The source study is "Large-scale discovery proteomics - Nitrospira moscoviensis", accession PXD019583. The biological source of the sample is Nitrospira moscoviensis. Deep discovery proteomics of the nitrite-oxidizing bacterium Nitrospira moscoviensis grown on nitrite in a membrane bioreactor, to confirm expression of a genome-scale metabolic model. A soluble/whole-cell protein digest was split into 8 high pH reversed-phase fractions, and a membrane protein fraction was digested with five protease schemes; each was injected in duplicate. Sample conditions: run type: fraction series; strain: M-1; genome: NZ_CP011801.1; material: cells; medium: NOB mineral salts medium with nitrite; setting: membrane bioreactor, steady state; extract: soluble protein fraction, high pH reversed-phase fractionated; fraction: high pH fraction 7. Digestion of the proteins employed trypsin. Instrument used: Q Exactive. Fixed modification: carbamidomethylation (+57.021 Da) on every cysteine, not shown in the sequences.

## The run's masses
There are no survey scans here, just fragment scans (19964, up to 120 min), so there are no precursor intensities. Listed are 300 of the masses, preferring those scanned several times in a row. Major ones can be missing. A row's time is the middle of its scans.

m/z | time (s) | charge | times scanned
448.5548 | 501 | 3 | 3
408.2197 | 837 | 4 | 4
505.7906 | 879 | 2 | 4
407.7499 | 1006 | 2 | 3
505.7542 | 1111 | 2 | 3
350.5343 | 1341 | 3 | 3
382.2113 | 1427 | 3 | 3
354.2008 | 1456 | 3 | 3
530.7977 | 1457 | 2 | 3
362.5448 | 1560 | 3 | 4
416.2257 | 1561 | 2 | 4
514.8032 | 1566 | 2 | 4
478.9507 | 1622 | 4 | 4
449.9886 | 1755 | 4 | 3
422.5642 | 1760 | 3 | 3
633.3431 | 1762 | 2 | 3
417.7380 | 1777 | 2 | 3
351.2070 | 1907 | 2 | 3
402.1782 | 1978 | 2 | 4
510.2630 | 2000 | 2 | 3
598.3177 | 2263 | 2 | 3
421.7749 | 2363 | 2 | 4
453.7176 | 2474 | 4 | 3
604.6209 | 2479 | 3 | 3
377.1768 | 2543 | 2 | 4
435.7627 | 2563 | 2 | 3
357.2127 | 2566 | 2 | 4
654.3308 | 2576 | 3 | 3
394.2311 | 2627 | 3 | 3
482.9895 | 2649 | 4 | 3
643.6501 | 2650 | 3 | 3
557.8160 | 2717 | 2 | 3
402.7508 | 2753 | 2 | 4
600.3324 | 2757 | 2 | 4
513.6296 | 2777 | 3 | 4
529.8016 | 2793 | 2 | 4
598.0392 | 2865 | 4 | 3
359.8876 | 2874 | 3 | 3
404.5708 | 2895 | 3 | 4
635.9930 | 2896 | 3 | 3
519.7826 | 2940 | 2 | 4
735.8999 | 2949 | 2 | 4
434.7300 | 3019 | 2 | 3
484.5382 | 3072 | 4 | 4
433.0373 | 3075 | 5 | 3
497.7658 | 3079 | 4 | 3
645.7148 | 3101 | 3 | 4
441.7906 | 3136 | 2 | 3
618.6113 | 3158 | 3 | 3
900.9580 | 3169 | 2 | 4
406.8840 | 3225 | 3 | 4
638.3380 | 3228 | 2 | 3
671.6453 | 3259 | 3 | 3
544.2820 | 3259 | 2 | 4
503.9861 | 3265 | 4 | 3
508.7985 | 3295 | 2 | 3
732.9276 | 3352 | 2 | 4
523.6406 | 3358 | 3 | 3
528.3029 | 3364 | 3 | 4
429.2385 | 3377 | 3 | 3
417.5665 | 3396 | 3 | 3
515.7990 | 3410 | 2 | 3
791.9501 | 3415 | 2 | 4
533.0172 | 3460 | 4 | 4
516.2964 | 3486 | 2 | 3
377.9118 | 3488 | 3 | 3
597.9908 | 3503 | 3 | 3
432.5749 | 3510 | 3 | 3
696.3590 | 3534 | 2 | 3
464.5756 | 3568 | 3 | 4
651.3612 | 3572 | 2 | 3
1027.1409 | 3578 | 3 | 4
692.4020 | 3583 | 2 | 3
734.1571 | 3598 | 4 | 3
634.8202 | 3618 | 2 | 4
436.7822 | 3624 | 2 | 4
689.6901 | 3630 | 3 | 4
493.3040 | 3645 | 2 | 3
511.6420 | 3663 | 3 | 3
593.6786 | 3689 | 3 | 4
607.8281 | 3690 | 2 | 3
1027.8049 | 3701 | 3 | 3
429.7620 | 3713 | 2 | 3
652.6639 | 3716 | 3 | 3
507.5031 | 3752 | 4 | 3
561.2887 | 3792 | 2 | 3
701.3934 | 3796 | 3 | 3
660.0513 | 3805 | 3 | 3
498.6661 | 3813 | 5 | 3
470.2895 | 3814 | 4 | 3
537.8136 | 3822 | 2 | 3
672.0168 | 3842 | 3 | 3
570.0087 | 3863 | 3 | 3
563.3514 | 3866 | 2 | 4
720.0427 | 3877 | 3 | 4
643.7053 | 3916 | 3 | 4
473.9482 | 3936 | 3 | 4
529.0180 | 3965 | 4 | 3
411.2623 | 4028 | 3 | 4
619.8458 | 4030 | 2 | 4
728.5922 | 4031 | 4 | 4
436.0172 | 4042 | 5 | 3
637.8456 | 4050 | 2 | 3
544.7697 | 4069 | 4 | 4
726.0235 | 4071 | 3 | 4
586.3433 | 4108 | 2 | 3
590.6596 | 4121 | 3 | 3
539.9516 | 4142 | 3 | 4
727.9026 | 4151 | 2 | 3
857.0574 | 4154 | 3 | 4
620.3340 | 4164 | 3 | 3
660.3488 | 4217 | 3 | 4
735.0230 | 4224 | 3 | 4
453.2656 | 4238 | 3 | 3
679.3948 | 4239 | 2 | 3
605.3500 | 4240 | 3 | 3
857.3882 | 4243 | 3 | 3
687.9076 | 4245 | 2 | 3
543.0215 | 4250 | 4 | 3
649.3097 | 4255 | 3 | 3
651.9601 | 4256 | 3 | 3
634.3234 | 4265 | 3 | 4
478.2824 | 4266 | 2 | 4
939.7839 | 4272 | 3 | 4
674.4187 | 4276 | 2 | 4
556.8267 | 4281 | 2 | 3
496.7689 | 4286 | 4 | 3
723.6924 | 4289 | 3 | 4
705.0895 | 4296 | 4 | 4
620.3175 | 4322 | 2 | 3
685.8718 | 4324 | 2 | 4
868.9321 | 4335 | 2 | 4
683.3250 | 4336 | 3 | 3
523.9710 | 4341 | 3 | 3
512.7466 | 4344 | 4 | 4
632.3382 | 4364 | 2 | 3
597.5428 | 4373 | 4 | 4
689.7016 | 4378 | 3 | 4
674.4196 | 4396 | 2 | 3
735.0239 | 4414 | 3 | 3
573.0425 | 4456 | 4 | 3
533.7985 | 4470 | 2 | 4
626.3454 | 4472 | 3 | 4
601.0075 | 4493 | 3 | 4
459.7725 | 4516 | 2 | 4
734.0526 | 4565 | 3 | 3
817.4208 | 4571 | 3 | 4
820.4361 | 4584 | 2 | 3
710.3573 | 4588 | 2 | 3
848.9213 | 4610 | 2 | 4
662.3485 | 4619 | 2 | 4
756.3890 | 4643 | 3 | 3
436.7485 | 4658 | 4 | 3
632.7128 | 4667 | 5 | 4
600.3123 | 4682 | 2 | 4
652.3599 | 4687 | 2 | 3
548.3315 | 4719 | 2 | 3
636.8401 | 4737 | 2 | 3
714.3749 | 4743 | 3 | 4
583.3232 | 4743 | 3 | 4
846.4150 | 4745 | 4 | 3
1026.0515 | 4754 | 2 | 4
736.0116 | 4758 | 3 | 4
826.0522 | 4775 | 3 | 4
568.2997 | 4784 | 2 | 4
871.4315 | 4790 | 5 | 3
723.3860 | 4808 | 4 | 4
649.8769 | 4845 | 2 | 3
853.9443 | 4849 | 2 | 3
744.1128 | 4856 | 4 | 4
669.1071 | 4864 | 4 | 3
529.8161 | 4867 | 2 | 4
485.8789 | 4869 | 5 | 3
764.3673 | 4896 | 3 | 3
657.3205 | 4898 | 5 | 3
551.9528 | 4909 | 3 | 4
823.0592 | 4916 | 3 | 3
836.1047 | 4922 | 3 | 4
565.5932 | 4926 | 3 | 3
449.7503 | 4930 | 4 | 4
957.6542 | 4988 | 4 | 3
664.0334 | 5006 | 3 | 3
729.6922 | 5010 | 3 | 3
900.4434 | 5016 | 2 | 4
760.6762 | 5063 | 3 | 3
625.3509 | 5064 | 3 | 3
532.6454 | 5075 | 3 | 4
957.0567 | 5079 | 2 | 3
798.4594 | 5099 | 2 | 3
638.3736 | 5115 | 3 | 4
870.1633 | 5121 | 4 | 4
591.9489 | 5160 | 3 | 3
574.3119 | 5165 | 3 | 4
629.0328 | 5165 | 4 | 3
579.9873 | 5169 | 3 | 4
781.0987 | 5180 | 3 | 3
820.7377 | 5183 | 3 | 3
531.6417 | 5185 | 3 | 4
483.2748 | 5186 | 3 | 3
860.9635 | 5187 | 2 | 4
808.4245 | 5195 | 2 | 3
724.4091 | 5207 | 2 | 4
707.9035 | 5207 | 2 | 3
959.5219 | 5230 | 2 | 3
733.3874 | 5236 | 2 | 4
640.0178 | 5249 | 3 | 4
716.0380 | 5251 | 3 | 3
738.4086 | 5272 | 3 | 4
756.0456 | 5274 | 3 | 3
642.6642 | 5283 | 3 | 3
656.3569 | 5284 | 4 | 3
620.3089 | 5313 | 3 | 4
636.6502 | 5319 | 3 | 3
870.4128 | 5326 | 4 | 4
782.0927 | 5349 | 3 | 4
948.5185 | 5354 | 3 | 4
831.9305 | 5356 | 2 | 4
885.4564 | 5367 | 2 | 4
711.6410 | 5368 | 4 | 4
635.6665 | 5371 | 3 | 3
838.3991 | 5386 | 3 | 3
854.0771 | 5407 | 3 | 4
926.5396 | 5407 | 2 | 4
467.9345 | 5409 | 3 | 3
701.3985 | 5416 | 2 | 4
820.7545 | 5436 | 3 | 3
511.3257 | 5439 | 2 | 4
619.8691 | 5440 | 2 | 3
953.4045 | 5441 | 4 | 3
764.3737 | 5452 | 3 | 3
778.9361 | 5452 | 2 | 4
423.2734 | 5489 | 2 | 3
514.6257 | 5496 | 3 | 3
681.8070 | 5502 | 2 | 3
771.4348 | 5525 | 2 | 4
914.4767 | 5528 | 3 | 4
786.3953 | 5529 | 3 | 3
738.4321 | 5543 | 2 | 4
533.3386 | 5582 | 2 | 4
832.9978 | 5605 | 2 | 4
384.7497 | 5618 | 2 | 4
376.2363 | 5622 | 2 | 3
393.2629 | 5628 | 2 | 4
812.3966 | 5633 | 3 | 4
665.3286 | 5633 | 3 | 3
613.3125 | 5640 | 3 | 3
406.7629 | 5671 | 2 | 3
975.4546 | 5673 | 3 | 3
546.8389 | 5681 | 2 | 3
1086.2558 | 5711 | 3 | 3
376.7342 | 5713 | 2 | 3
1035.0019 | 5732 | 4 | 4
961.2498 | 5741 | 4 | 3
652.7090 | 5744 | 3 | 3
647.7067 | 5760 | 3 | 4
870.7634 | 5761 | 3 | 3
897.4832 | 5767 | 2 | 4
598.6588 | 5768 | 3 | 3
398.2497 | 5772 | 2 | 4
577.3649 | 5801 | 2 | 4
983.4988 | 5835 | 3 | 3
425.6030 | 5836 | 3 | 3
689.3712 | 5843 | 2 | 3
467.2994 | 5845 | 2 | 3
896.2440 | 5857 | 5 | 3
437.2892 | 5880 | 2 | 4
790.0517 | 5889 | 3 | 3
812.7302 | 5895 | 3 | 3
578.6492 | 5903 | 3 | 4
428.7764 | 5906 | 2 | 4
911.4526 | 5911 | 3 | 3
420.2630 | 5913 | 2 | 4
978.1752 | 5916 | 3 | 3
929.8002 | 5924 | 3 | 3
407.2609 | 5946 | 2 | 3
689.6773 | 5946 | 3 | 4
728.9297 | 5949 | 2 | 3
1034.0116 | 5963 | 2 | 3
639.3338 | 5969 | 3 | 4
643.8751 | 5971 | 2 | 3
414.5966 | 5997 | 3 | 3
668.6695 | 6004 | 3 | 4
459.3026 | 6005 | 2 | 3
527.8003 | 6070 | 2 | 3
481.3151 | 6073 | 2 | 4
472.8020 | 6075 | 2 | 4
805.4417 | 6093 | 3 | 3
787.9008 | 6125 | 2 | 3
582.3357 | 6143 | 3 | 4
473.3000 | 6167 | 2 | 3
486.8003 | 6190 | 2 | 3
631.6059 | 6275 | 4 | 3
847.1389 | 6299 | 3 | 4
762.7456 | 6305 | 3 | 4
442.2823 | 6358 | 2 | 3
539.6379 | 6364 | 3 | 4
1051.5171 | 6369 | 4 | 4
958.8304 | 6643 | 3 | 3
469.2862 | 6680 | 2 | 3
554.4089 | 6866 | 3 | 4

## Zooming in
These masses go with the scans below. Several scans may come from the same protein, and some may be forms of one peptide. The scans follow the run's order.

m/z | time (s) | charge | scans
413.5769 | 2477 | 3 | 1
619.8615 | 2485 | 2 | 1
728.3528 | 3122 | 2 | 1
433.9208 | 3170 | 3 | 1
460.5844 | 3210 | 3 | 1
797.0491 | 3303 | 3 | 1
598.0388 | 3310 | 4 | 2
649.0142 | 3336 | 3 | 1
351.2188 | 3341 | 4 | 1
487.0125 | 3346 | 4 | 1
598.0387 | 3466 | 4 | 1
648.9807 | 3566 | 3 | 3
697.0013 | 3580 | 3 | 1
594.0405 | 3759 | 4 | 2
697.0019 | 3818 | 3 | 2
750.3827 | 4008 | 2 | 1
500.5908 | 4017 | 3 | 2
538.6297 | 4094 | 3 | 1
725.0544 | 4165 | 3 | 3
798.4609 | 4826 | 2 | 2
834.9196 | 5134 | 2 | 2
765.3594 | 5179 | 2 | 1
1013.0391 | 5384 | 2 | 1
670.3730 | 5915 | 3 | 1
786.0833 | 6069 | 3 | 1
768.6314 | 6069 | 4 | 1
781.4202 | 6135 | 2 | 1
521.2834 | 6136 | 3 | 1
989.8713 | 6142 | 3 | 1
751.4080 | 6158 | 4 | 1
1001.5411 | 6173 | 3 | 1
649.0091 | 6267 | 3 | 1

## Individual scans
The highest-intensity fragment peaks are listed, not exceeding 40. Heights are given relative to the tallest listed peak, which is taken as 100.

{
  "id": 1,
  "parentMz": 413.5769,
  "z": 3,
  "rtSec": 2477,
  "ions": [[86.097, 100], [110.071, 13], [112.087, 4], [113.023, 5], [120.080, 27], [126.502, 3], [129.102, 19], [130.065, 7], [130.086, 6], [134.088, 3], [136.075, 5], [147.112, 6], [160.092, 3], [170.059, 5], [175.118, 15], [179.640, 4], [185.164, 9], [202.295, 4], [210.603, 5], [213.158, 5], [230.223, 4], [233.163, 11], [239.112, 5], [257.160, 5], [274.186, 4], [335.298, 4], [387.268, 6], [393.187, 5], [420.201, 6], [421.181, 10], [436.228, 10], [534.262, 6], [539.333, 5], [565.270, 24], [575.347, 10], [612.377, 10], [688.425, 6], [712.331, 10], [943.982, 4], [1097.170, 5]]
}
Fragment ions: immonium L/I = 86.097, y1 = 175.118, immonium H = 110.071, y5 = 575.347, b4-NH3 = 421.181, internal LV-CO = 185.164, b5-NH3 = 534.262, y6 = 688.425, b4-H2O = 420.201, y3 = 387.268, y2-NH3 = 257.160, internal LV = 213.158, internal TH = 239.112, b4-H2O^2 = 210.603, immonium R-NH3 = 112.087, y2 = 274.186
What it could be:
#1 QATHLLSTLVR (high)
From: histidine kinase (NITMOv2_0513, A0A0K2G7X2)

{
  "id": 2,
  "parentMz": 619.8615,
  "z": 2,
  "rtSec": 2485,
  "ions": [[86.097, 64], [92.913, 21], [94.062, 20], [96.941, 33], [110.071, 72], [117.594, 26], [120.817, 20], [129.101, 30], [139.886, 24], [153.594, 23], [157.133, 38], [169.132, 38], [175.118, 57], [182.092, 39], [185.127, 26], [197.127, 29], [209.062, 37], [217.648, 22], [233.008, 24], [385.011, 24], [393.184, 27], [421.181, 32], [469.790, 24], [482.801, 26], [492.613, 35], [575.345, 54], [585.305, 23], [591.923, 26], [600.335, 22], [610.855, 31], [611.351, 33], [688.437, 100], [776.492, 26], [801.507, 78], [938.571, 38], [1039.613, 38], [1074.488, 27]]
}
Same neutral mass as scan 1, at another charge and at about the same time. Recurring here: that scan's y1, y5 and y6.
Fragment ions: y6 = 688.437, y7 = 801.507, immonium H = 110.071, immonium L/I = 86.097, y1 = 175.118, y5 = 575.345, b2-H2O = 182.092, y9 = 1039.613, y8 = 938.571, prec-NH3^2 = 611.351, b4-NH3 = 421.181, prec-H2O^2 = 610.855, y8^2 = 469.790
What it could be:
#1 QATHLLSTLVR (high)
From: histidine kinase (NITMOv2_0513, A0A0K2G7X2)

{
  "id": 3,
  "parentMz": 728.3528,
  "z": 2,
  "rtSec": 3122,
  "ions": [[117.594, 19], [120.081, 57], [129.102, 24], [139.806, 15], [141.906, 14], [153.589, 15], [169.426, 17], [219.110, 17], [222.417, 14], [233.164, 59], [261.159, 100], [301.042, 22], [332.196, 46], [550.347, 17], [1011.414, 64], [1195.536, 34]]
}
Fragment ions: b2 = 261.159, y8 = 1011.414, a2 = 233.164, immonium F = 120.081, b3 = 332.196, b10 = 1195.536, y1-H2O = 129.102
What it could be:
#1 LFAIGFCDRDNK (fairly high)
From: Alpha,alpha-trehalose-phosphate synthase (UDP-forming) (NITMOv2_2494, A0A0K2GE99)

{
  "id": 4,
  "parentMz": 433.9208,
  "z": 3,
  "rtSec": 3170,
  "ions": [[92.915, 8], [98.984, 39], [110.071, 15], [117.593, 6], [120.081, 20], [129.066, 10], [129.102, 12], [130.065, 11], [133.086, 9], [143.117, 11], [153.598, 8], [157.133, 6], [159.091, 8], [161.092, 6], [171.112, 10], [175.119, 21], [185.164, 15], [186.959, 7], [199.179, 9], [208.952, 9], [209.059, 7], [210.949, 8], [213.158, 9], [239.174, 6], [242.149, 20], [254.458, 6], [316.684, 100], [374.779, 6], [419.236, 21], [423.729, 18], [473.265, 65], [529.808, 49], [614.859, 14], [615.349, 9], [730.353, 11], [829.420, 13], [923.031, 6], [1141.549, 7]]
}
Fragment ions: y5^2 = 316.684, y8^2 = 473.265, y9^2 = 529.808, y3 = 419.236, y1 = 175.119, b3 = 242.149, immonium F = 120.081, y7^2 = 423.729, internal LV-CO = 185.164, y11^2 = 614.859, y7-NH3 = 829.420, internal GL-CO = 143.117, y6-NH3 = 730.353, b2 = 129.066, internal GL = 171.112, internal LV = 213.158
What it could be:
#1 AGLLVVDGRPFR (high)
From: Formate dehydrogenase, beta subunit (fdsB, A0A0K2GGX0)

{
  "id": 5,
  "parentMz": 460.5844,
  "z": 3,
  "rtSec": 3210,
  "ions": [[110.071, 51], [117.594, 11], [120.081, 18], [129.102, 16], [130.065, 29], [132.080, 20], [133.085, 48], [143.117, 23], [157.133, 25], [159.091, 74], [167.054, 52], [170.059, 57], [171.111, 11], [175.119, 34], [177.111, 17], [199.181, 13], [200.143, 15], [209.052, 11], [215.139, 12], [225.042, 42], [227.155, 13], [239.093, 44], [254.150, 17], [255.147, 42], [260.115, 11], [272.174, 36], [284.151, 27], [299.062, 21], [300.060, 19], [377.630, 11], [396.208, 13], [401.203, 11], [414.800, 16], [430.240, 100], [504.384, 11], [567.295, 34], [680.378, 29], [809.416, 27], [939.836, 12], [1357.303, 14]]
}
Fragment ions: y4 = 430.240, immonium W = 159.091, immonium H = 110.071, a2 = 272.174, y5 = 567.295, y1 = 175.119, y6 = 680.378, y7 = 809.416, y5^2 = 284.151, y7-H2O^2 = 396.208, internal TGIE = 401.203
What it could be:
#1 WLTGIEIHPSAR (fairly high)
From: Serine acetyltransferase (cysE, A0A0K2GG70)

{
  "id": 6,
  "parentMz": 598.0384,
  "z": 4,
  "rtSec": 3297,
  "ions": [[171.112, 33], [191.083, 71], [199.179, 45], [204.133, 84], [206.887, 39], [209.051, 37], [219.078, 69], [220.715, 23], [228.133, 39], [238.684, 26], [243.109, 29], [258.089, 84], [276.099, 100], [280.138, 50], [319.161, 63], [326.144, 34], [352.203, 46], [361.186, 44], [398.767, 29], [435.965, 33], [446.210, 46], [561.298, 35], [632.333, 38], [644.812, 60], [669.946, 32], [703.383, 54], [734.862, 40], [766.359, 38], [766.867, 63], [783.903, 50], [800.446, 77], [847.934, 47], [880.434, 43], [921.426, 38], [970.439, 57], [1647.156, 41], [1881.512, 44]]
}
Fragment ions: b3 = 276.099, y2 = 204.133, b3-H2O = 258.089, a2 = 191.083, b2 = 219.078, y3 = 319.161, y15^2 isotope = 766.867, y12^2 = 644.812, y7 = 703.383, internal AAH = 280.138, b5 = 446.210, internal GLG = 228.133, y6 = 632.333, y15^2 = 766.359, y5 = 561.298, internal GL = 171.112, internal GGQ = 243.109
What it could be:
#1 MSGLGGQGAVTAAHVM[+15.9949]AMAANKDGK (low)
#2 MSGLGGQGAVTAAHVMAM[+15.9949]AANKDGK (low)
Same sequence; the site is what is uncertain.
From: Pyruvate:ferredoxin oxidoreductase gamma subunit (porC, A0A0K2G9G6)

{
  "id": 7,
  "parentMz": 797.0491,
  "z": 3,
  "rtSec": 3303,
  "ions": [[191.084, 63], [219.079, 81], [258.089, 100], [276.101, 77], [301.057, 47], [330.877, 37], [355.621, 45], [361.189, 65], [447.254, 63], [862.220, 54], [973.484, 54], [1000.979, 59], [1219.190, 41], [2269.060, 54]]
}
Fragment ions: b3-H2O = 258.089, b2 = 219.079, b3 = 276.101, a2 = 191.084, y4 = 447.254, y21^2 = 1000.979
What it could be:
#1 MSGLGGQGAVTAAHVM[+15.9949]AMAANKDGK (very low)
#2 MSGLGGQGAVTAAHVMAM[+15.9949]AANKDGK (very low)
Same sequence; the site is what is uncertain.
From: Pyruvate:ferredoxin oxidoreductase gamma subunit (porC, A0A0K2G9G6), if the peptide is right

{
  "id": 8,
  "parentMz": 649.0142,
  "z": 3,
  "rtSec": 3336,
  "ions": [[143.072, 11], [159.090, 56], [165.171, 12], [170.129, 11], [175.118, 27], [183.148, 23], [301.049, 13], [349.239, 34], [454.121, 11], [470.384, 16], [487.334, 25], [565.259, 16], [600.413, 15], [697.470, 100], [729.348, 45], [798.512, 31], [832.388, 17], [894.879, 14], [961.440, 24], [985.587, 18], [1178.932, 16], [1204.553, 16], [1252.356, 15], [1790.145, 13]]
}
Fragment ions: y6 = 697.470, immonium W = 159.090, b6 = 729.348, y6^2 = 349.239, y7 = 798.512, y1 = 175.118, y4 = 487.334, b8 = 961.440, b9-H2O^2 = 565.259, y5 = 600.413
What it could be:
#1 LRDESQMTWTPLALKR (fairly high)
From: Alpha,alpha-trehalose-phosphate synthase (UDP-forming) (NITMOv2_2494, A0A0K2GE99)

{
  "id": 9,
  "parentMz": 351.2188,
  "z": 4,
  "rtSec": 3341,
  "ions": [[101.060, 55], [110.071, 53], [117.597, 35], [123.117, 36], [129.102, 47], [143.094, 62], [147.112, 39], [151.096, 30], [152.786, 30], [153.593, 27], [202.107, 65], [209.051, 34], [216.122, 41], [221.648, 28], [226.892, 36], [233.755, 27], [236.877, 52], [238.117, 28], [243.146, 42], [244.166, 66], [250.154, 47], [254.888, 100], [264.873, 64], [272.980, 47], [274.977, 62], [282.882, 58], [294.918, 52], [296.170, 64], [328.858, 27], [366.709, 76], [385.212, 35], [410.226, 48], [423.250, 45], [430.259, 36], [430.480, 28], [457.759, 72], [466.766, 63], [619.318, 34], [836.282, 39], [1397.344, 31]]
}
Fragment ions: y2 = 244.166, immonium H = 110.071, y1-H2O = 129.102, b7^2 = 423.250, y1 = 147.112, y11^3 = 430.259
What it could be:
#1 LIDRLPHLSLPK (fairly high)
From: Serine aminopeptidase S33 domain-containing protein (NITMOv2_4550, A0A0K2GJ96)

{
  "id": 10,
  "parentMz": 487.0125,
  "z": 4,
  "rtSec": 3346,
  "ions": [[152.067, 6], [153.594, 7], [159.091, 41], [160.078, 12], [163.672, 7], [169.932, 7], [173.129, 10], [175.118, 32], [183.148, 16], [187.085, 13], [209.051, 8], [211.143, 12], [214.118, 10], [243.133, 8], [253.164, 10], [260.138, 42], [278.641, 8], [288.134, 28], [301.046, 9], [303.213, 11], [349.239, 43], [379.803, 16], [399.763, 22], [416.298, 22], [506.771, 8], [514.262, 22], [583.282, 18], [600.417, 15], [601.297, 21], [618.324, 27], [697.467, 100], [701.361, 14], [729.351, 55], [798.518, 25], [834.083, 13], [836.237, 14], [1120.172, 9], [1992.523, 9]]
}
Same neutral mass as scan 8, in a different charge state and at about the same time. The peaks in common include scan 8's b6, y1, y5, y6, y6^2 and y7.
Fragment ions: y6 = 697.467, b6 = 729.351, y6^2 = 349.239, internal TW-CO = 260.138, immonium W = 159.091, y1 = 175.118, internal TW = 288.134, y7 = 798.518, b4 = 514.262, y7^2 = 399.763, y3 = 416.298, b5 = 601.297, b5-H2O = 583.282, internal PL-CO = 183.148, y5 = 600.417, a6 = 701.361, internal PL = 211.143, y2 = 303.213, b2-NH3 = 253.164
What it could be:
#1 LRDESQMTWTPLALKR (high)
From: Alpha,alpha-trehalose-phosphate synthase (UDP-forming) (NITMOv2_2494, A0A0K2GE99)

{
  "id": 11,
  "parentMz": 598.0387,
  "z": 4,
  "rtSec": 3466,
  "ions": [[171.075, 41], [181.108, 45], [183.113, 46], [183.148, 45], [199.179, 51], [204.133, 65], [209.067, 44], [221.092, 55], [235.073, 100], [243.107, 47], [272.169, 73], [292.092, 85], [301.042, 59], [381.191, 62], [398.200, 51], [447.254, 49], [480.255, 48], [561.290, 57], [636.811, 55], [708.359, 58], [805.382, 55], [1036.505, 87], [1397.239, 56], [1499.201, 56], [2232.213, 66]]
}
Fragment ions: b2 = 235.073, y10 = 1036.505, b3 = 292.092, y2 = 204.133, y5 = 561.290, y12^2 = 636.811, b5-CH4SO = 398.200, y4 = 447.254, internal GGQ = 243.107, b2-CH4SO = 171.075
What it could be:
#1 M[+15.9949]SGLGGQGAVTAAHVMAMAANKDGK (fairly high)
From: Pyruvate:ferredoxin oxidoreductase gamma subunit (porC, A0A0K2G9G6)

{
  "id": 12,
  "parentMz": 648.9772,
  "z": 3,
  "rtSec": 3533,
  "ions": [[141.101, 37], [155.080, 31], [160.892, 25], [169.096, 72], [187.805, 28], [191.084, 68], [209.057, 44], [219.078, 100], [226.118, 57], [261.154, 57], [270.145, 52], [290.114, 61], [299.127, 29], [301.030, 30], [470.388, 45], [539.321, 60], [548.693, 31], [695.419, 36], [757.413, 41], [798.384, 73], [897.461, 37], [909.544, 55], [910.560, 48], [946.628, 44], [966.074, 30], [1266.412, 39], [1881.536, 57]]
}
Fragment ions: b2 = 219.078, y7 = 798.384, a2 = 191.084, b3 = 290.114, b3-CH4SO = 226.118, y8 = 897.461, b2-CH4SO = 155.080
What it could be:
#1 M[+15.9949]AALMSGIQEVAEAHSQR (low)
From: Glutamate dehydrogenase (gdhA, A0A0K2G876), if the peptide is right

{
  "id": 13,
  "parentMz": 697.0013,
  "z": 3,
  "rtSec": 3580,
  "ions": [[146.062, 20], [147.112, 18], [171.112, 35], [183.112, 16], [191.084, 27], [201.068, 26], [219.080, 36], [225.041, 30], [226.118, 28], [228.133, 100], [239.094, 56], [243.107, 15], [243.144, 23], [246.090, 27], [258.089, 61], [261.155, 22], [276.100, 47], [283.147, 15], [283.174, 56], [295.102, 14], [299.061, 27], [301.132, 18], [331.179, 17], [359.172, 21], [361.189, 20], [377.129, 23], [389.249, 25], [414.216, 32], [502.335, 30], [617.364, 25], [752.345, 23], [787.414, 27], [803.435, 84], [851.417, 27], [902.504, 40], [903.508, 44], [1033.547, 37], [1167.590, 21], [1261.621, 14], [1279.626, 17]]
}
Fragment ions: b3-H2O = 258.089, b3 = 276.100, b2 = 219.080, a2 = 191.084, y8-CH4SO = 787.414, y8 = 851.417, b2-H2O = 201.068, y7 = 752.345, y2-H2O = 243.144, y2 = 261.155, y12-CH4SO = 1167.590, y1 = 147.112, internal GGQ = 243.107
What it could be:
#1 MSGLGGQGAVTAAHVMAM[+15.9949]AANK (low)
#2 MSGLGGQGAVTAAHVM[+15.9949]AMAANK (very low)
Same sequence; the site is what is uncertain.
From: Pyruvate:ferredoxin oxidoreductase gamma subunit (porC, A0A0K2G9G6)
Probably co-isolated: LGGMMVWDLNKK, 2+, precursor 696.36. Ions: b2 = 171.112, b3 = 228.133, b4 = 359.172, y3 = 389.249, y4 = 502.335, y5 = 617.364, y6 = 803.435, y7 = 902.504, y8 = 1033.547

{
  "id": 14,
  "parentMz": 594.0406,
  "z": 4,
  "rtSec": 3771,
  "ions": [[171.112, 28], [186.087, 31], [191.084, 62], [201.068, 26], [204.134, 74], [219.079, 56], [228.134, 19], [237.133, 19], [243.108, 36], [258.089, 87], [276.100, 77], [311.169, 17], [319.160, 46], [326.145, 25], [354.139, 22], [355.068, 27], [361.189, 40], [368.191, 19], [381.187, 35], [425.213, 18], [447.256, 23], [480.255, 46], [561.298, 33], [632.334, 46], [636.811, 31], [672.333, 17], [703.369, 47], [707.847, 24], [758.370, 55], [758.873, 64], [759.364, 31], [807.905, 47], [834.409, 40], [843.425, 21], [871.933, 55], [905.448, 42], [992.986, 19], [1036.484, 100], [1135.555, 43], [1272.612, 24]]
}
Compared with scan 11, the neutral mass is about 15.99 Da lighter. The peaks in common include scan 11's y2, y4, y5, y10 and y12^2. Moved by the same mass: scan 11's b2 to 219.079, b3 to 276.100.
Fragment ions: y10 = 1036.484, b3-H2O = 258.089, b3 = 276.100, y2 = 204.134, y15^2 isotope = 758.873, a2 = 191.084, b2 = 219.079, y18^2 = 871.933, y15^2 = 758.370, y16^2 = 807.905, y7 = 703.369, y3 = 319.160, y6 = 632.334, y11 = 1135.555, y9 = 905.448, y8 = 834.409, internal GGQ = 243.108, internal TAAH = 381.187, y5 = 561.298, y12^2 = 636.811, internal GQ = 186.087, internal GL = 171.112, b2-H2O = 201.068, y14^2 = 707.847, y12 = 1272.612, y4 = 447.256, y17^2 = 843.425, y21^2 = 992.986, internal GLG = 228.134, internal HV = 237.133, y13^2 = 672.333
What it could be:
#1 MSGLGGQGAVTAAHVMAMAANKDGK (high)
From: Pyruvate:ferredoxin oxidoreductase gamma subunit (porC, A0A0K2G9G6)

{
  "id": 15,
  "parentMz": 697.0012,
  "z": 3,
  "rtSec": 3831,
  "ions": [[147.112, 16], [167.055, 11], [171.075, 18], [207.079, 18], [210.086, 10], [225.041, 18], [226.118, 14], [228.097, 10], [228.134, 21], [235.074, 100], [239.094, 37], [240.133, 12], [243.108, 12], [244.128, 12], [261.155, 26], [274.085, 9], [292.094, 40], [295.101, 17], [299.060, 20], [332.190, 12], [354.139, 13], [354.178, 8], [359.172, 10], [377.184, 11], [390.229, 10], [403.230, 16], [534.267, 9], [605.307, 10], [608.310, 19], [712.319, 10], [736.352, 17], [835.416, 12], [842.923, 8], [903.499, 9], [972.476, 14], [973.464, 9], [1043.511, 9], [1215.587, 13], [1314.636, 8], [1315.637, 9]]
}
Against scan 11, the neutral mass is about 300.14 Da lighter. Shared peaks include that scan's b2 and b3. Moved by the same mass: that scan's y4 to 147.112 (y1 here), y10 to 736.352 (y7 here).
Fragment ions: b2 = 235.074, b3 = 292.094, y2 = 261.155, internal GLG = 228.134, y12^2 = 608.310, a2 = 207.079, b2-CH4SO = 171.075, y7 = 736.352, y1 = 147.112, y4 = 403.230, y9 = 972.476, y12 = 1215.587, y3 = 332.190, y8 = 835.416, y2-NH3 = 244.128, internal GGQ = 243.108, y6 = 605.307, b3-CH4SO = 228.097, y10 = 1043.511, b3-H2O = 274.085, y5 = 534.267, y18^2 = 842.923
What it could be:
#1 M[+15.9949]SGLGGQGAVTAAHVMAMAANK (high)
From: Pyruvate:ferredoxin oxidoreductase gamma subunit (porC, A0A0K2G9G6)

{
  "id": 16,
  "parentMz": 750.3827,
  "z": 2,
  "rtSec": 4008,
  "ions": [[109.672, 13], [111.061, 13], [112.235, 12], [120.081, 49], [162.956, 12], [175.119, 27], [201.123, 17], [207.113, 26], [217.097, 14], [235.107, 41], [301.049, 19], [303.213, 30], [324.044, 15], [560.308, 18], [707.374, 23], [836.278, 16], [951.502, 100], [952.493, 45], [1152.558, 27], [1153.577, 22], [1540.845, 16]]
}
Fragment ions: y8 = 951.502, immonium F = 120.081, b2 = 235.107, y2 = 303.213, y1 = 175.119, a2 = 207.113, y6 = 707.374, y5 = 560.308, internal SI = 201.123, b2-H2O = 217.097
What it could be:
#1 FSISNPFFGAEKR (high)
From: Pyruvate:ferredoxin oxidoreductase gamma subunit (porC, A0A0K2G9G6)

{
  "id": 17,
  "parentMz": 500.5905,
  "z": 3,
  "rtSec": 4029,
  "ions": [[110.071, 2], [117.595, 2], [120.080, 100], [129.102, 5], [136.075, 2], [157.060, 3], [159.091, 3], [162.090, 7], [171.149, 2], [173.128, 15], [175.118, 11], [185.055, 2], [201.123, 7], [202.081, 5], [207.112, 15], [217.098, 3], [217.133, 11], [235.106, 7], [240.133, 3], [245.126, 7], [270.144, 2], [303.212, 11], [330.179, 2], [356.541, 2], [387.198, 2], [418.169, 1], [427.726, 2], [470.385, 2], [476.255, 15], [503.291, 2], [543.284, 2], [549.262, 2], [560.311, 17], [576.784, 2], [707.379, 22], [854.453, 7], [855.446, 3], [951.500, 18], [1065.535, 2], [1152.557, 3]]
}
The same neutral mass as scan 16, at another charge and at about the same time. Shared peaks include that scan's b2, y1, y2, y5, y6 and y8.
Fragment ions: immonium F = 120.080, y6 = 707.379, y8 = 951.500, y5 = 560.311, internal SI-CO = 173.128, y8^2 = 476.255, a2 = 207.112, y1 = 175.118, internal PF-CO = 217.133, y2 = 303.212, internal SI = 201.123, b2 = 235.106, y7 = 854.453, internal PF = 245.126, internal SN = 202.081, y10 = 1152.557, b2-H2O = 217.098, y5-NH3 = 543.284, y7^2 = 427.726, b3-H2O = 330.179, y4 = 503.291, y9 = 1065.535, b5 = 549.262, y10^2 = 576.784
What it could be:
#1 FSISNPFFGAEKR (high)
From: Pyruvate:ferredoxin oxidoreductase gamma subunit (porC, A0A0K2G9G6)

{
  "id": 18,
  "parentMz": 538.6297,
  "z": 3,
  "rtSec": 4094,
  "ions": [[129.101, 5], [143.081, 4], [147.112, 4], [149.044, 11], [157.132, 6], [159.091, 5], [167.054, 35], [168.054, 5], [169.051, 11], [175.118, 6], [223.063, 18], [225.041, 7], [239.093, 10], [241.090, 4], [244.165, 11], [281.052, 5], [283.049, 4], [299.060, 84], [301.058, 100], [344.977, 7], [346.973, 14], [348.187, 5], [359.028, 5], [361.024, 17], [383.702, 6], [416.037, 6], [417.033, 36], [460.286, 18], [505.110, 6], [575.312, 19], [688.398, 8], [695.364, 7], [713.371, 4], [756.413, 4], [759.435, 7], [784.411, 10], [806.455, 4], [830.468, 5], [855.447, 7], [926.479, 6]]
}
Fragment ions: y5 = 575.312, y4 = 460.286, b8 = 784.411, y6 = 688.398, y7 = 759.435, b7-H2O = 695.364, b9 = 855.447, b8-H2O^2 = 383.702, b10 = 926.479, y1 = 175.118, b7-H2O^2 = 348.187, y8 = 830.468, a8 = 756.413, b7 = 713.371
What it could be:
#1 RPGMALSAAALDALTR (fairly high)
From: Transcriptional regulatory protein ZraR (zraR, A0A0K2GGP2)

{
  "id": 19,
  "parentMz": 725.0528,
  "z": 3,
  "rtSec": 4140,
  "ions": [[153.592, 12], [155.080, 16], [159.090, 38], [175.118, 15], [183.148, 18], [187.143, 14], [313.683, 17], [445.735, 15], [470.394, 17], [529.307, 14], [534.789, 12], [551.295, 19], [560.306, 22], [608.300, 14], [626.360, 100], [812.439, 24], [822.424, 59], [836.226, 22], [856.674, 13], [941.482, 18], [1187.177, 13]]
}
Fragment ions: y6 = 626.360, b7 = 822.424, immonium W = 159.090, y7 = 812.439, b10-H2O^2 = 551.295, y8 = 941.482, y6^2 = 313.683, internal GP = 155.080, y1 = 175.118, a2 = 187.143, y5 = 529.307
What it could be:
#1 LTAVHHYPISIEWPSGPLR (fairly high)
From: Alpha,alpha-trehalose-phosphate synthase (UDP-forming) (NITMOv2_2494, A0A0K2GE99)

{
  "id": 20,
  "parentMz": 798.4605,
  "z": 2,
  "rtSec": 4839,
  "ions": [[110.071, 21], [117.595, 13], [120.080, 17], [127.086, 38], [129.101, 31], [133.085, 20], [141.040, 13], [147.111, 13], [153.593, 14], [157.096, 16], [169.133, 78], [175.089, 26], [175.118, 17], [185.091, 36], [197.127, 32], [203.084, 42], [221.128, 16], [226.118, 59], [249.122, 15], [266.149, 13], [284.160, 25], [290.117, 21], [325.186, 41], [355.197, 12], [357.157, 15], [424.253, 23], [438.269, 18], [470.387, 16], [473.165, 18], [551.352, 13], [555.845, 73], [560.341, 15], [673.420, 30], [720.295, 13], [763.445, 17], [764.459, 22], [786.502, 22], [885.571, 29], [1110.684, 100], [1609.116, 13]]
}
Fragment ions: y10 = 1110.684, y10^2 = 555.845, b2 = 203.084, internal VPQ = 325.186, y1-H2O = 129.101, y6 = 673.420, y8 = 885.571, a2 = 175.089, internal SPV = 284.160, internal VPQV = 424.253, y7 = 786.502, b3 = 290.117, internal PQVL = 438.269, y5 = 560.341, internal SPV-H2O = 266.149, y1 = 147.111, internal PQVLL = 551.352
What it could be:
#1 AMSPVPQVLLNVTVK (high)
From: Phosphoglucosamine mutase (glmM, A0A0K2GC66)

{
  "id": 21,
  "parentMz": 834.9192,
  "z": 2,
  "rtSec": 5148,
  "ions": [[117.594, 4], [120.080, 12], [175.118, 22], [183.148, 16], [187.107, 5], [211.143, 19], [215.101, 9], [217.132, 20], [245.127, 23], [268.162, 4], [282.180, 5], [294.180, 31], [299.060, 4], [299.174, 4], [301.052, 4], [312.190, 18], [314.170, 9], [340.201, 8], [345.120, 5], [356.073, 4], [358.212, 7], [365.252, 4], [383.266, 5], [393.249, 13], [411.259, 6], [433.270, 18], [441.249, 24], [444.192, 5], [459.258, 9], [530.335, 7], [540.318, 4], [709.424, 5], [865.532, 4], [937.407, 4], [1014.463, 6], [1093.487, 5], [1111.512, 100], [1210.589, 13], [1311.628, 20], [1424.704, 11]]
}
Fragment ions: y9 = 1111.512, internal PLT-H2O = 294.180, b4-H2O = 441.249, b2 = 245.127, y1 = 175.118, a2 = 217.132, y11 = 1311.628, internal PL = 211.143, internal PLT = 312.190, internal PL-CO = 183.148, y10 = 1210.589, immonium F = 120.080, y12 = 1424.704, b4 = 459.258, b3-H2O = 340.201, b3 = 358.212, y8 = 1014.463, internal PLTV = 411.259, b5-H2O = 540.318
What it could be:
#1 FPLTVPSSFQQFDR (fairly high)
From: Uncharacterized protein (NITMOv2_2068, A0A0K2GC11)

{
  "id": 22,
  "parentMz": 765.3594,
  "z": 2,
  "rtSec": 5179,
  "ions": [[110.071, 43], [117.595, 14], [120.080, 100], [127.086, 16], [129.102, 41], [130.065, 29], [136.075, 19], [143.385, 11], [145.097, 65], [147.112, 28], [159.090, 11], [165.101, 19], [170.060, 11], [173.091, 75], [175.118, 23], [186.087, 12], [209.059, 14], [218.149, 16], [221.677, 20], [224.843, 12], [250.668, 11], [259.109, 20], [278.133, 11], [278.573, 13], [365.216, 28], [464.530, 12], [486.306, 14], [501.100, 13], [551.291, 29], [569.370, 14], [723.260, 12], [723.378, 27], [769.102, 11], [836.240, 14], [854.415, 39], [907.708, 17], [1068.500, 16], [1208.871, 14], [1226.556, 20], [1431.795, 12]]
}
Fragment ions: immonium F = 120.080, b2 = 173.091, a2 = 145.097, y1-H2O = 129.102, y7 = 854.415, y4 = 551.291, y3 = 365.216, y1 = 147.112, y6 = 723.378, y2 = 218.149, y9 = 1068.500, immonium W = 159.090
What it could be:
#1 TAMGTDVMTAWFAK (high)
From: Uncharacterized protein (NITMOv2_2068, A0A0K2GC11)

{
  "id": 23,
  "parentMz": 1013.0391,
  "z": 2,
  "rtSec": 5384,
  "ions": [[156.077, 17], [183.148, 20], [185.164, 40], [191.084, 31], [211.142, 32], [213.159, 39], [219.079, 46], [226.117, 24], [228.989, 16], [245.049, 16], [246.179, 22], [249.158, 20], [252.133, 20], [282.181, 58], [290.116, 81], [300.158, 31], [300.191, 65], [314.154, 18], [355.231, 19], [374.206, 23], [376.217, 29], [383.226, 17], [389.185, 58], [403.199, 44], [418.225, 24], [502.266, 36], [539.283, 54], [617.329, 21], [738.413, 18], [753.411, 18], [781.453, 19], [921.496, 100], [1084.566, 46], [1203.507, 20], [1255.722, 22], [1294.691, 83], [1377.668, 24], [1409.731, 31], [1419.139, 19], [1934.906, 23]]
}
Fragment ions: y9 = 921.496, y12 = 1294.691, internal SMA = 290.116, b3 = 300.191, b3-H2O = 282.181, y5 = 539.283, y10 = 1084.566, internal SM = 219.079, internal ISMA = 403.199, a2 = 185.164, b2 = 213.159, b5 = 502.266, internal PI = 211.142, internal SM-CO = 191.084, y13 = 1409.731, y4 = 376.217, internal PIY = 374.206, internal PATIYA = 617.329, internal PI-CO = 183.148, y7 = 753.411, internal PATI = 383.226
What it could be:
#1 VISMAIDPIYPATIYAGTK picked at isotope +1 (high)
From: Sortilin N-terminal domain-containing protein (NITMOv2_0612, A0A0K2G7W5)

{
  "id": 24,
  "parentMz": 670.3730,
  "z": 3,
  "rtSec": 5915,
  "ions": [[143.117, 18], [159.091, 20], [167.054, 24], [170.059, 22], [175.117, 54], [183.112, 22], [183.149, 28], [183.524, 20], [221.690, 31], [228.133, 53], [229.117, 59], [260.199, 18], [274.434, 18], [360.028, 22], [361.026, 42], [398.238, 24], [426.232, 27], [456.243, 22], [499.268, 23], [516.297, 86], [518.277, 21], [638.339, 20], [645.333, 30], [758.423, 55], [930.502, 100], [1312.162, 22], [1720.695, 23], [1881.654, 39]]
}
Fragment ions: y8 = 930.502, y4 = 516.297, b2 = 229.117, y6 = 758.423, y1 = 175.117, internal VQ = 228.133, y5 = 645.333, internal PASGL = 426.232, y4-NH3 = 499.268, b4 = 456.243
What it could be:
#1 VEVQVPASGLVTALEPIMR (fairly high)
From: Alpha,alpha-trehalose-phosphate synthase (UDP-forming) (NITMOv2_2494, A0A0K2GE99)

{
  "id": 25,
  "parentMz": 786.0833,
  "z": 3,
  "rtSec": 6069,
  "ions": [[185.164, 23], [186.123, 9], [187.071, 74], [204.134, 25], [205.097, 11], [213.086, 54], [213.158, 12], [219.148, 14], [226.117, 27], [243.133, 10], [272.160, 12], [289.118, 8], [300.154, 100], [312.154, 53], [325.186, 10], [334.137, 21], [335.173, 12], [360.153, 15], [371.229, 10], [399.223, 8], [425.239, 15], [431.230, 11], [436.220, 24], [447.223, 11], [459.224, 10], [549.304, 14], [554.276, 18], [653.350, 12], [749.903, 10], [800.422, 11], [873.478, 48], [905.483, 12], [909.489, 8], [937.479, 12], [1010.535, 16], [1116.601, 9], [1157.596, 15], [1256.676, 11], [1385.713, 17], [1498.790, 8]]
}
Fragment ions: b3 = 300.154, b2 = 187.071, internal PD = 213.086, internal PDV = 312.154, y8 = 873.478, internal PQ = 226.117, y2 = 204.134, y4 = 436.220, internal LV-CO = 185.164, internal PDVIE = 554.276, y12 = 1385.713, y9 = 1010.535, y10 = 1157.596, internal FPD = 360.153, internal PDVI = 425.239, y5 = 549.304, y16^2 = 905.483, internal LV = 213.158, a3 = 272.160, y3 = 335.173, internal PDVIEV = 653.350, y11 = 1256.676, internal VFPD = 459.224, a4 = 371.229, internal EL = 243.133, y13^2 = 749.903, internal PQV = 325.186, y2-H2O = 186.123, b4 = 399.223, y13 = 1498.790
What it could be:
#1 GELVFPDVIEVFHPQVITMGK picked at isotope +1 (high)
From: Pyruvate:ferredoxin oxidoreductase gamma subunit (porC, A0A0K2G9G6)

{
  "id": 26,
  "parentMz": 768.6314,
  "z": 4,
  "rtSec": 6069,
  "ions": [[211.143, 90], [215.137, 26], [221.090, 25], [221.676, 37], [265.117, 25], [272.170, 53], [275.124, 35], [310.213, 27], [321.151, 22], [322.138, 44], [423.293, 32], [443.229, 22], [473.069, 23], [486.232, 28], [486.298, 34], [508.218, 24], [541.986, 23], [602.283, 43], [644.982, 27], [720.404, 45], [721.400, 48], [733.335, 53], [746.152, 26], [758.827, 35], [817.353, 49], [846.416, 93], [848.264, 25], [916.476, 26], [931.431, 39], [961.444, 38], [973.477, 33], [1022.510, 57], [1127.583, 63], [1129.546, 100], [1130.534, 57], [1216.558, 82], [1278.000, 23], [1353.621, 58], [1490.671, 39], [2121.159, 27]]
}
Fragment ions: y9 = 1129.546, y6 = 846.416, internal PI = 211.143, y10 = 1216.558, y19^2 = 1127.583, y11 = 1353.621, y17^2 = 1022.510, y5 = 733.335, b7 = 817.353, internal GYT = 322.138, y4 = 602.283, y12 = 1490.671, y7 = 961.444, internal HH = 275.124, internal PIVL = 423.293, internal PIV = 310.213, internal YT = 265.117, internal GY = 221.090, b5-H2O = 508.218, y2-NH3 = 321.151
What it could be:
#1 FGYTGYQPIVLLVEHHSPADLMTYYR picked at isotope +1 (fairly high)
From: Alpha,alpha-trehalose-phosphate synthase (UDP-forming) (NITMOv2_2494, A0A0K2GE99)

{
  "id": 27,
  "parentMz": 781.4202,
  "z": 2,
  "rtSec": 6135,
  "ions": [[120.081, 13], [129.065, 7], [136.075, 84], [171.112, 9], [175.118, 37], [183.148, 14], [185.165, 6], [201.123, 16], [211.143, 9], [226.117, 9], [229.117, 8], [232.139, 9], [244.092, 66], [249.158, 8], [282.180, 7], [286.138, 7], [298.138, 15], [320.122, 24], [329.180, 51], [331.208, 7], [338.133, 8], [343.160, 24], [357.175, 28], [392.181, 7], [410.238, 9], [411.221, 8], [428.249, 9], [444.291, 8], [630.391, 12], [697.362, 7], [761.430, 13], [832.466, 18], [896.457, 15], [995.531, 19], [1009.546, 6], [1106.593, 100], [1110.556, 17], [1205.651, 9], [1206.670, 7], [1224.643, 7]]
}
Fragment ions: y9 = 1106.593, b3 = 244.092, a4 = 329.180, y1 = 175.118, b4 = 357.175, internal DI-CO = 201.123, y7 = 896.457, internal PL-CO = 183.148, immonium F = 120.081, internal PL = 211.143, internal PLAQ = 410.238, y10 = 1205.651, internal DI = 229.117, b2 = 129.065, internal GDI = 286.138, y5 = 697.362, internal PLA = 282.180, y8 = 1009.546
What it could be:
#1 AGDIVPLAQFFLDR (high)
From: Transcriptional regulatory protein ZraR (zraR, A0A0K2GGP2)
Probably co-isolated: SSYLDYAMSVIVGR, 2+, precursor 780.89. Ions: y2 = 232.139, y3 = 331.208, b3 = 338.133, y4 = 444.291, y6 = 630.391, y7 = 761.430, y8 = 832.466, y9 = 995.531, y10 = 1110.556

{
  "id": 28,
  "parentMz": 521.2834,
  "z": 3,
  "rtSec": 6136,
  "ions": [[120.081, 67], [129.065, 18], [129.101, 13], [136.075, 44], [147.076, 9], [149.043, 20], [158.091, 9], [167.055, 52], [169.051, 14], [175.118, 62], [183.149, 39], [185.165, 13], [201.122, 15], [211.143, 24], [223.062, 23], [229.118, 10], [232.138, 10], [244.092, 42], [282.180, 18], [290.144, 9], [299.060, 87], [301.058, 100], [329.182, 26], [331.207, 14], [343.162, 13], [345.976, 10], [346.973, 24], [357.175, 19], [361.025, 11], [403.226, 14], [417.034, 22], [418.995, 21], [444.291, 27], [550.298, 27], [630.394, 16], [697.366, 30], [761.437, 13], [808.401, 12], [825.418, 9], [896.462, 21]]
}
Same neutral mass as scan 27, at another charge and at about the same time. Shared peaks include that scan's b2, b3, b4, y1, y5 and y7.
Fragment ions: immonium F = 120.081, y1 = 175.118, b3 = 244.092, y5 = 697.366, y4 = 550.298, a4 = 329.182, y7 = 896.462, b4 = 357.175, internal PLA = 282.180, b2 = 129.065, y3 = 403.226, y6-NH3 = 808.401, y1-NH3 = 158.091, y6 = 825.418, y2 = 290.144
What it could be:
#1 AGDIVPLAQFFLDR (high)
From: Transcriptional regulatory protein ZraR (zraR, A0A0K2GGP2)

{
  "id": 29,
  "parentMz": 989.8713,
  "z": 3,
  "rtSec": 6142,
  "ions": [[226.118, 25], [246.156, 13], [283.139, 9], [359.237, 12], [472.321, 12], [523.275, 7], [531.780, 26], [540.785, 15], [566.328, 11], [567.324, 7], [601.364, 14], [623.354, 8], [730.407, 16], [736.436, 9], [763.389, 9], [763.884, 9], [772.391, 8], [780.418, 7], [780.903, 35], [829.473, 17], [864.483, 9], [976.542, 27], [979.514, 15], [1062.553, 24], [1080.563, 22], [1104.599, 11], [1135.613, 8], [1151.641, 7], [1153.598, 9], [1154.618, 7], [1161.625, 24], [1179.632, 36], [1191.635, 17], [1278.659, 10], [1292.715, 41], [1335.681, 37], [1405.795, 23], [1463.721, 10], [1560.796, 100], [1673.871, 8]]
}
Fragment ions: y14 = 1560.796, b12 = 1292.715, y12 = 1335.681, b11 = 1179.632, y14^2 = 780.903, y8 = 976.542, b10-H2O^2 = 531.780, internal PQ = 226.118, b10-H2O = 1062.553, b11-H2O = 1161.625, b13 = 1405.795, b10 = 1080.563, y10 = 1191.635, y7 = 829.473, y6 = 730.407, b9 = 979.514, b10^2 = 540.785, y5 = 601.364, y2 = 246.156, y4 = 472.321, y3 = 359.237, y9 = 1104.599, b5 = 566.328, y11 = 1278.659, internal PQG = 283.139, b7 = 736.436, b8 = 864.483, y14-NH3^2 = 772.391, y15 = 1673.871, b6 = 623.354, a11 = 1151.641
What it could be:
#1 TTILHGLQDTVILPQGSSQFVEELLAR picked at isotope +2 (high)
From: Serine aminopeptidase S33 domain-containing protein (NITMOv2_4849, A0A0K2GKR5)

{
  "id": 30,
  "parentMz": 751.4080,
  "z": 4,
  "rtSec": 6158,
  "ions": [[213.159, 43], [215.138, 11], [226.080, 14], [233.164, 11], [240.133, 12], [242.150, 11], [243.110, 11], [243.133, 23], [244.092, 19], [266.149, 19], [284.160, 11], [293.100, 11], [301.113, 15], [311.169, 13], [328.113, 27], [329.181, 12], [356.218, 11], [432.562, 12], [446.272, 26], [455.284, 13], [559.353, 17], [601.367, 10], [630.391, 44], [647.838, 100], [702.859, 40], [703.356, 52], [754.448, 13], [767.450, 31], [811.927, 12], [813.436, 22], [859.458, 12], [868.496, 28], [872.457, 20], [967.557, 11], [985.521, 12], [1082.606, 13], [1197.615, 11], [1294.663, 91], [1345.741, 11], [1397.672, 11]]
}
Fragment ions: y12^2 = 647.838, y12 = 1294.663, y13-NH3^2 = 703.356, y6 = 630.391, b2 = 213.159, y13-H2O^2 = 702.859, y7 = 767.450, y8 = 868.496, internal PDD = 328.113, y4 = 446.272, internal LE = 243.133, internal NE = 244.092, y5 = 559.353, internal NEG = 301.113, internal NE-H2O = 226.080, b4 = 455.284, internal NLT-H2O = 311.169, y15^2 = 811.927, y16-H2O^2 = 859.458, internal NLT = 329.181, internal LLE = 356.218, internal LT = 215.138, y11 = 1197.615, y9 = 967.557, internal LQ = 242.150
What it could be:
#1 VLLELANLTNEGISLQPDDVTHALSALR (fairly high)
From: PhoH-like protein (ybeZ, A0A0K2GJL4)

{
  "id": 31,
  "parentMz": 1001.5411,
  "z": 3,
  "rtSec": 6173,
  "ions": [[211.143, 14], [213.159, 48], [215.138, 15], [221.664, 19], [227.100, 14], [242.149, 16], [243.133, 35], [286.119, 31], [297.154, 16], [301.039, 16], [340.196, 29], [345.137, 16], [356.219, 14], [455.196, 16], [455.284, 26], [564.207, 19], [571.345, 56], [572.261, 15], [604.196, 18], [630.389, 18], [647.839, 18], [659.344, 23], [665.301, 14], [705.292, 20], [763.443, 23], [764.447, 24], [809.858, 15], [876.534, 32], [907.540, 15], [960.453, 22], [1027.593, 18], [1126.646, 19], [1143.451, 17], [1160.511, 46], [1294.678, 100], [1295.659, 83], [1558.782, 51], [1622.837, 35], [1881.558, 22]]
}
The same neutral mass as scan 30, in a different charge state and at about the same time. Recurring here: that scan's b2, b4, y6, y12 and y12^2.
Fragment ions: y12 = 1294.678, b2 = 213.159, y15 = 1622.837, b4 = 455.284, y6 = 630.389, y12^2 = 647.839, internal TNE = 345.137
What it could be:
#1 VLLELANLTNEGISLQPDDVTHALSALR (low)
From: PhoH-like protein (ybeZ, A0A0K2GJL4), if the peptide is right

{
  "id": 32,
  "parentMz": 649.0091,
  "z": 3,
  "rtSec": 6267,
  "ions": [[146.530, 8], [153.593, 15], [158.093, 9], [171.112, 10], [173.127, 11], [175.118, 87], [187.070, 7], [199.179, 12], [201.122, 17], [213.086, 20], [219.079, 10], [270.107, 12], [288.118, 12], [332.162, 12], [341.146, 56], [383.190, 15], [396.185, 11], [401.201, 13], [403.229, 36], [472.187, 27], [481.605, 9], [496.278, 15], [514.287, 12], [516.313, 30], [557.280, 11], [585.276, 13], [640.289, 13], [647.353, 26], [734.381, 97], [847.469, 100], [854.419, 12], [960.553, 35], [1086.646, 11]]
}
Fragment ions: y7 = 847.469, y6 = 734.381, y1 = 175.118, internal PDQ = 341.146, y3 = 403.229, y8 = 960.553, y4 = 516.313, internal PDQM = 472.187, y5 = 647.353, internal PD = 213.086, internal IS = 201.122, b4-H2O = 383.190, b5-H2O = 496.278, b4 = 401.201, internal GET = 288.118, internal GET-H2O = 270.107, internal ISM = 332.162, b8 = 854.419, b5 = 514.287, internal IS-CO = 173.127, b2 = 171.112, internal SM = 219.079, y1-NH3 = 158.093, internal GE = 187.070
What it could be:
#1 IGETLPDQMIISMILDR (high)
From: Sortilin N-terminal domain-containing protein (NITMOv2_0612, A0A0K2G7W5)

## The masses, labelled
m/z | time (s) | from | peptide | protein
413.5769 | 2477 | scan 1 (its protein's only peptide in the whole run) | QATHLLSTLVR | histidine kinase (A0A0K2G7X2) (rests on one peptide)
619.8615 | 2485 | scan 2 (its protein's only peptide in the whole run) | QATHLLSTLVR | histidine kinase (A0A0K2G7X2) (rests on one peptide)
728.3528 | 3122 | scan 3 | LFAIGFCDRDNK | Alpha,alpha-trehalose-phosphate synthase (UDP-forming) (A0A0K2GE99)
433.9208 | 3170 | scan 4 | AGLLVVDGRPFR | fdsB
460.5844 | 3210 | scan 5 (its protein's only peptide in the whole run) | WLTGIEIHPSAR | cysE (rests on one peptide)
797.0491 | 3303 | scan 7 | MSGLGGQGAVTAAHVM[+15.9949]AMAANKDGK (only a guess) | porC, if the peptide is right
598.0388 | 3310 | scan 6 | MSGLGGQGAVTAAHVM[+15.9949]AMAANKDGK (site uncertain) | porC
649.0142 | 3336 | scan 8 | LRDESQMTWTPLALKR | Alpha,alpha-trehalose-phosphate synthase (UDP-forming) (A0A0K2GE99)
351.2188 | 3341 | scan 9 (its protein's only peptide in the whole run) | LIDRLPHLSLPK | Serine aminopeptidase S33 domain-containing protein (A0A0K2GJ96) (rests on one peptide)
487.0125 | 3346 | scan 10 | LRDESQMTWTPLALKR | Alpha,alpha-trehalose-phosphate synthase (UDP-forming) (A0A0K2GE99)
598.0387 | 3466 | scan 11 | M[+15.9949]SGLGGQGAVTAAHVMAMAANKDGK | porC
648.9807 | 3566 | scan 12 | M[+15.9949]AALMSGIQEVAEAHSQR (uncertain) | gdhA, if the peptide is right
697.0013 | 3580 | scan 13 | MSGLGGQGAVTAAHVMAM[+15.9949]AANK (site uncertain) | porC
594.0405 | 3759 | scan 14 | MSGLGGQGAVTAAHVMAMAANKDGK | porC
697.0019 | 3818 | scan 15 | M[+15.9949]SGLGGQGAVTAAHVMAMAANK | porC
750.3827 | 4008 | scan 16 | FSISNPFFGAEKR | porC
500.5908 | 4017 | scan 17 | FSISNPFFGAEKR | porC
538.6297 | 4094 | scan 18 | RPGMALSAAALDALTR | zraR
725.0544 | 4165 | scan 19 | LTAVHHYPISIEWPSGPLR | Alpha,alpha-trehalose-phosphate synthase (UDP-forming) (A0A0K2GE99)
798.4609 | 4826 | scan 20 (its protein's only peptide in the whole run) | AMSPVPQVLLNVTVK | glmM (rests on one peptide)
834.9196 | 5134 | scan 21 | FPLTVPSSFQQFDR | Uncharacterized protein (A0A0K2GC11)
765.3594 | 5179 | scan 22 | TAMGTDVMTAWFAK | Uncharacterized protein (A0A0K2GC11)
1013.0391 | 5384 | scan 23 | VISMAIDPIYPATIYAGTK picked at isotope +1 | Sortilin N-terminal domain-containing protein (A0A0K2G7W5)
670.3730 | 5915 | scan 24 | VEVQVPASGLVTALEPIMR | Alpha,alpha-trehalose-phosphate synthase (UDP-forming) (A0A0K2GE99)
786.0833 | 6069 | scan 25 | GELVFPDVIEVFHPQVITMGK picked at isotope +1 | porC
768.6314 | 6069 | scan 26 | FGYTGYQPIVLLVEHHSPADLMTYYR picked at isotope +1 | Alpha,alpha-trehalose-phosphate synthase (UDP-forming) (A0A0K2GE99)
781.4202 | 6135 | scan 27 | AGDIVPLAQFFLDR | zraR
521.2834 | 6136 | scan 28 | AGDIVPLAQFFLDR | zraR
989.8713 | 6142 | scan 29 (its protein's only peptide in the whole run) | TTILHGLQDTVILPQGSSQFVEELLAR picked at isotope +2 | Serine aminopeptidase S33 domain-containing protein (A0A0K2GKR5) (rests on one peptide)
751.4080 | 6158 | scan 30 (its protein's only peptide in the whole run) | VLLELANLTNEGISLQPDDVTHALSALR | ybeZ (rests on one peptide)
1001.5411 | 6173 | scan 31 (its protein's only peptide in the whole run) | VLLELANLTNEGISLQPDDVTHALSALR (uncertain) | ybeZ, if the peptide is right (rests on one peptide)
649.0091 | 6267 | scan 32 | IGETLPDQMIISMILDR | Sortilin N-terminal domain-containing protein (A0A0K2G7W5)

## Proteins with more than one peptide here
- Scans 3, 8, 10, 19, 24 and 26: 5 peptides of Alpha,alpha-trehalose-phosphate synthase (UDP-forming) (NITMOv2_2494, A0A0K2GE99). These scans cover residues 78-89, 233-248, 277-295, 488-506 and 598-623 of its 749 residues.
- Scans 6, 11, 13, 14, 15, 16, 17 and 25: 4 peptides of Pyruvate:ferredoxin oxidoreductase gamma subunit (porC, A0A0K2G9G6). These scans cover residues 10-47 and 66-86 of its 235 residues. Scan 7 may belong here too.
- Scans 18, 27 and 28: 2 peptides of Transcriptional regulatory protein ZraR (zraR, A0A0K2GGP2). These scans cover residues 318-331 and 338-353 of its 461 residues.
- Scans 21 and 22: 2 peptides of Uncharacterized protein (NITMOv2_2068, A0A0K2GC11). These scans cover residues 135-148 and 209-222 of its 297 residues.
- Scans 23 and 32: 2 peptides of Sortilin N-terminal domain-containing protein (NITMOv2_0612, A0A0K2G7W5). These scans cover residues 66-84 and 244-260 of its 338 residues.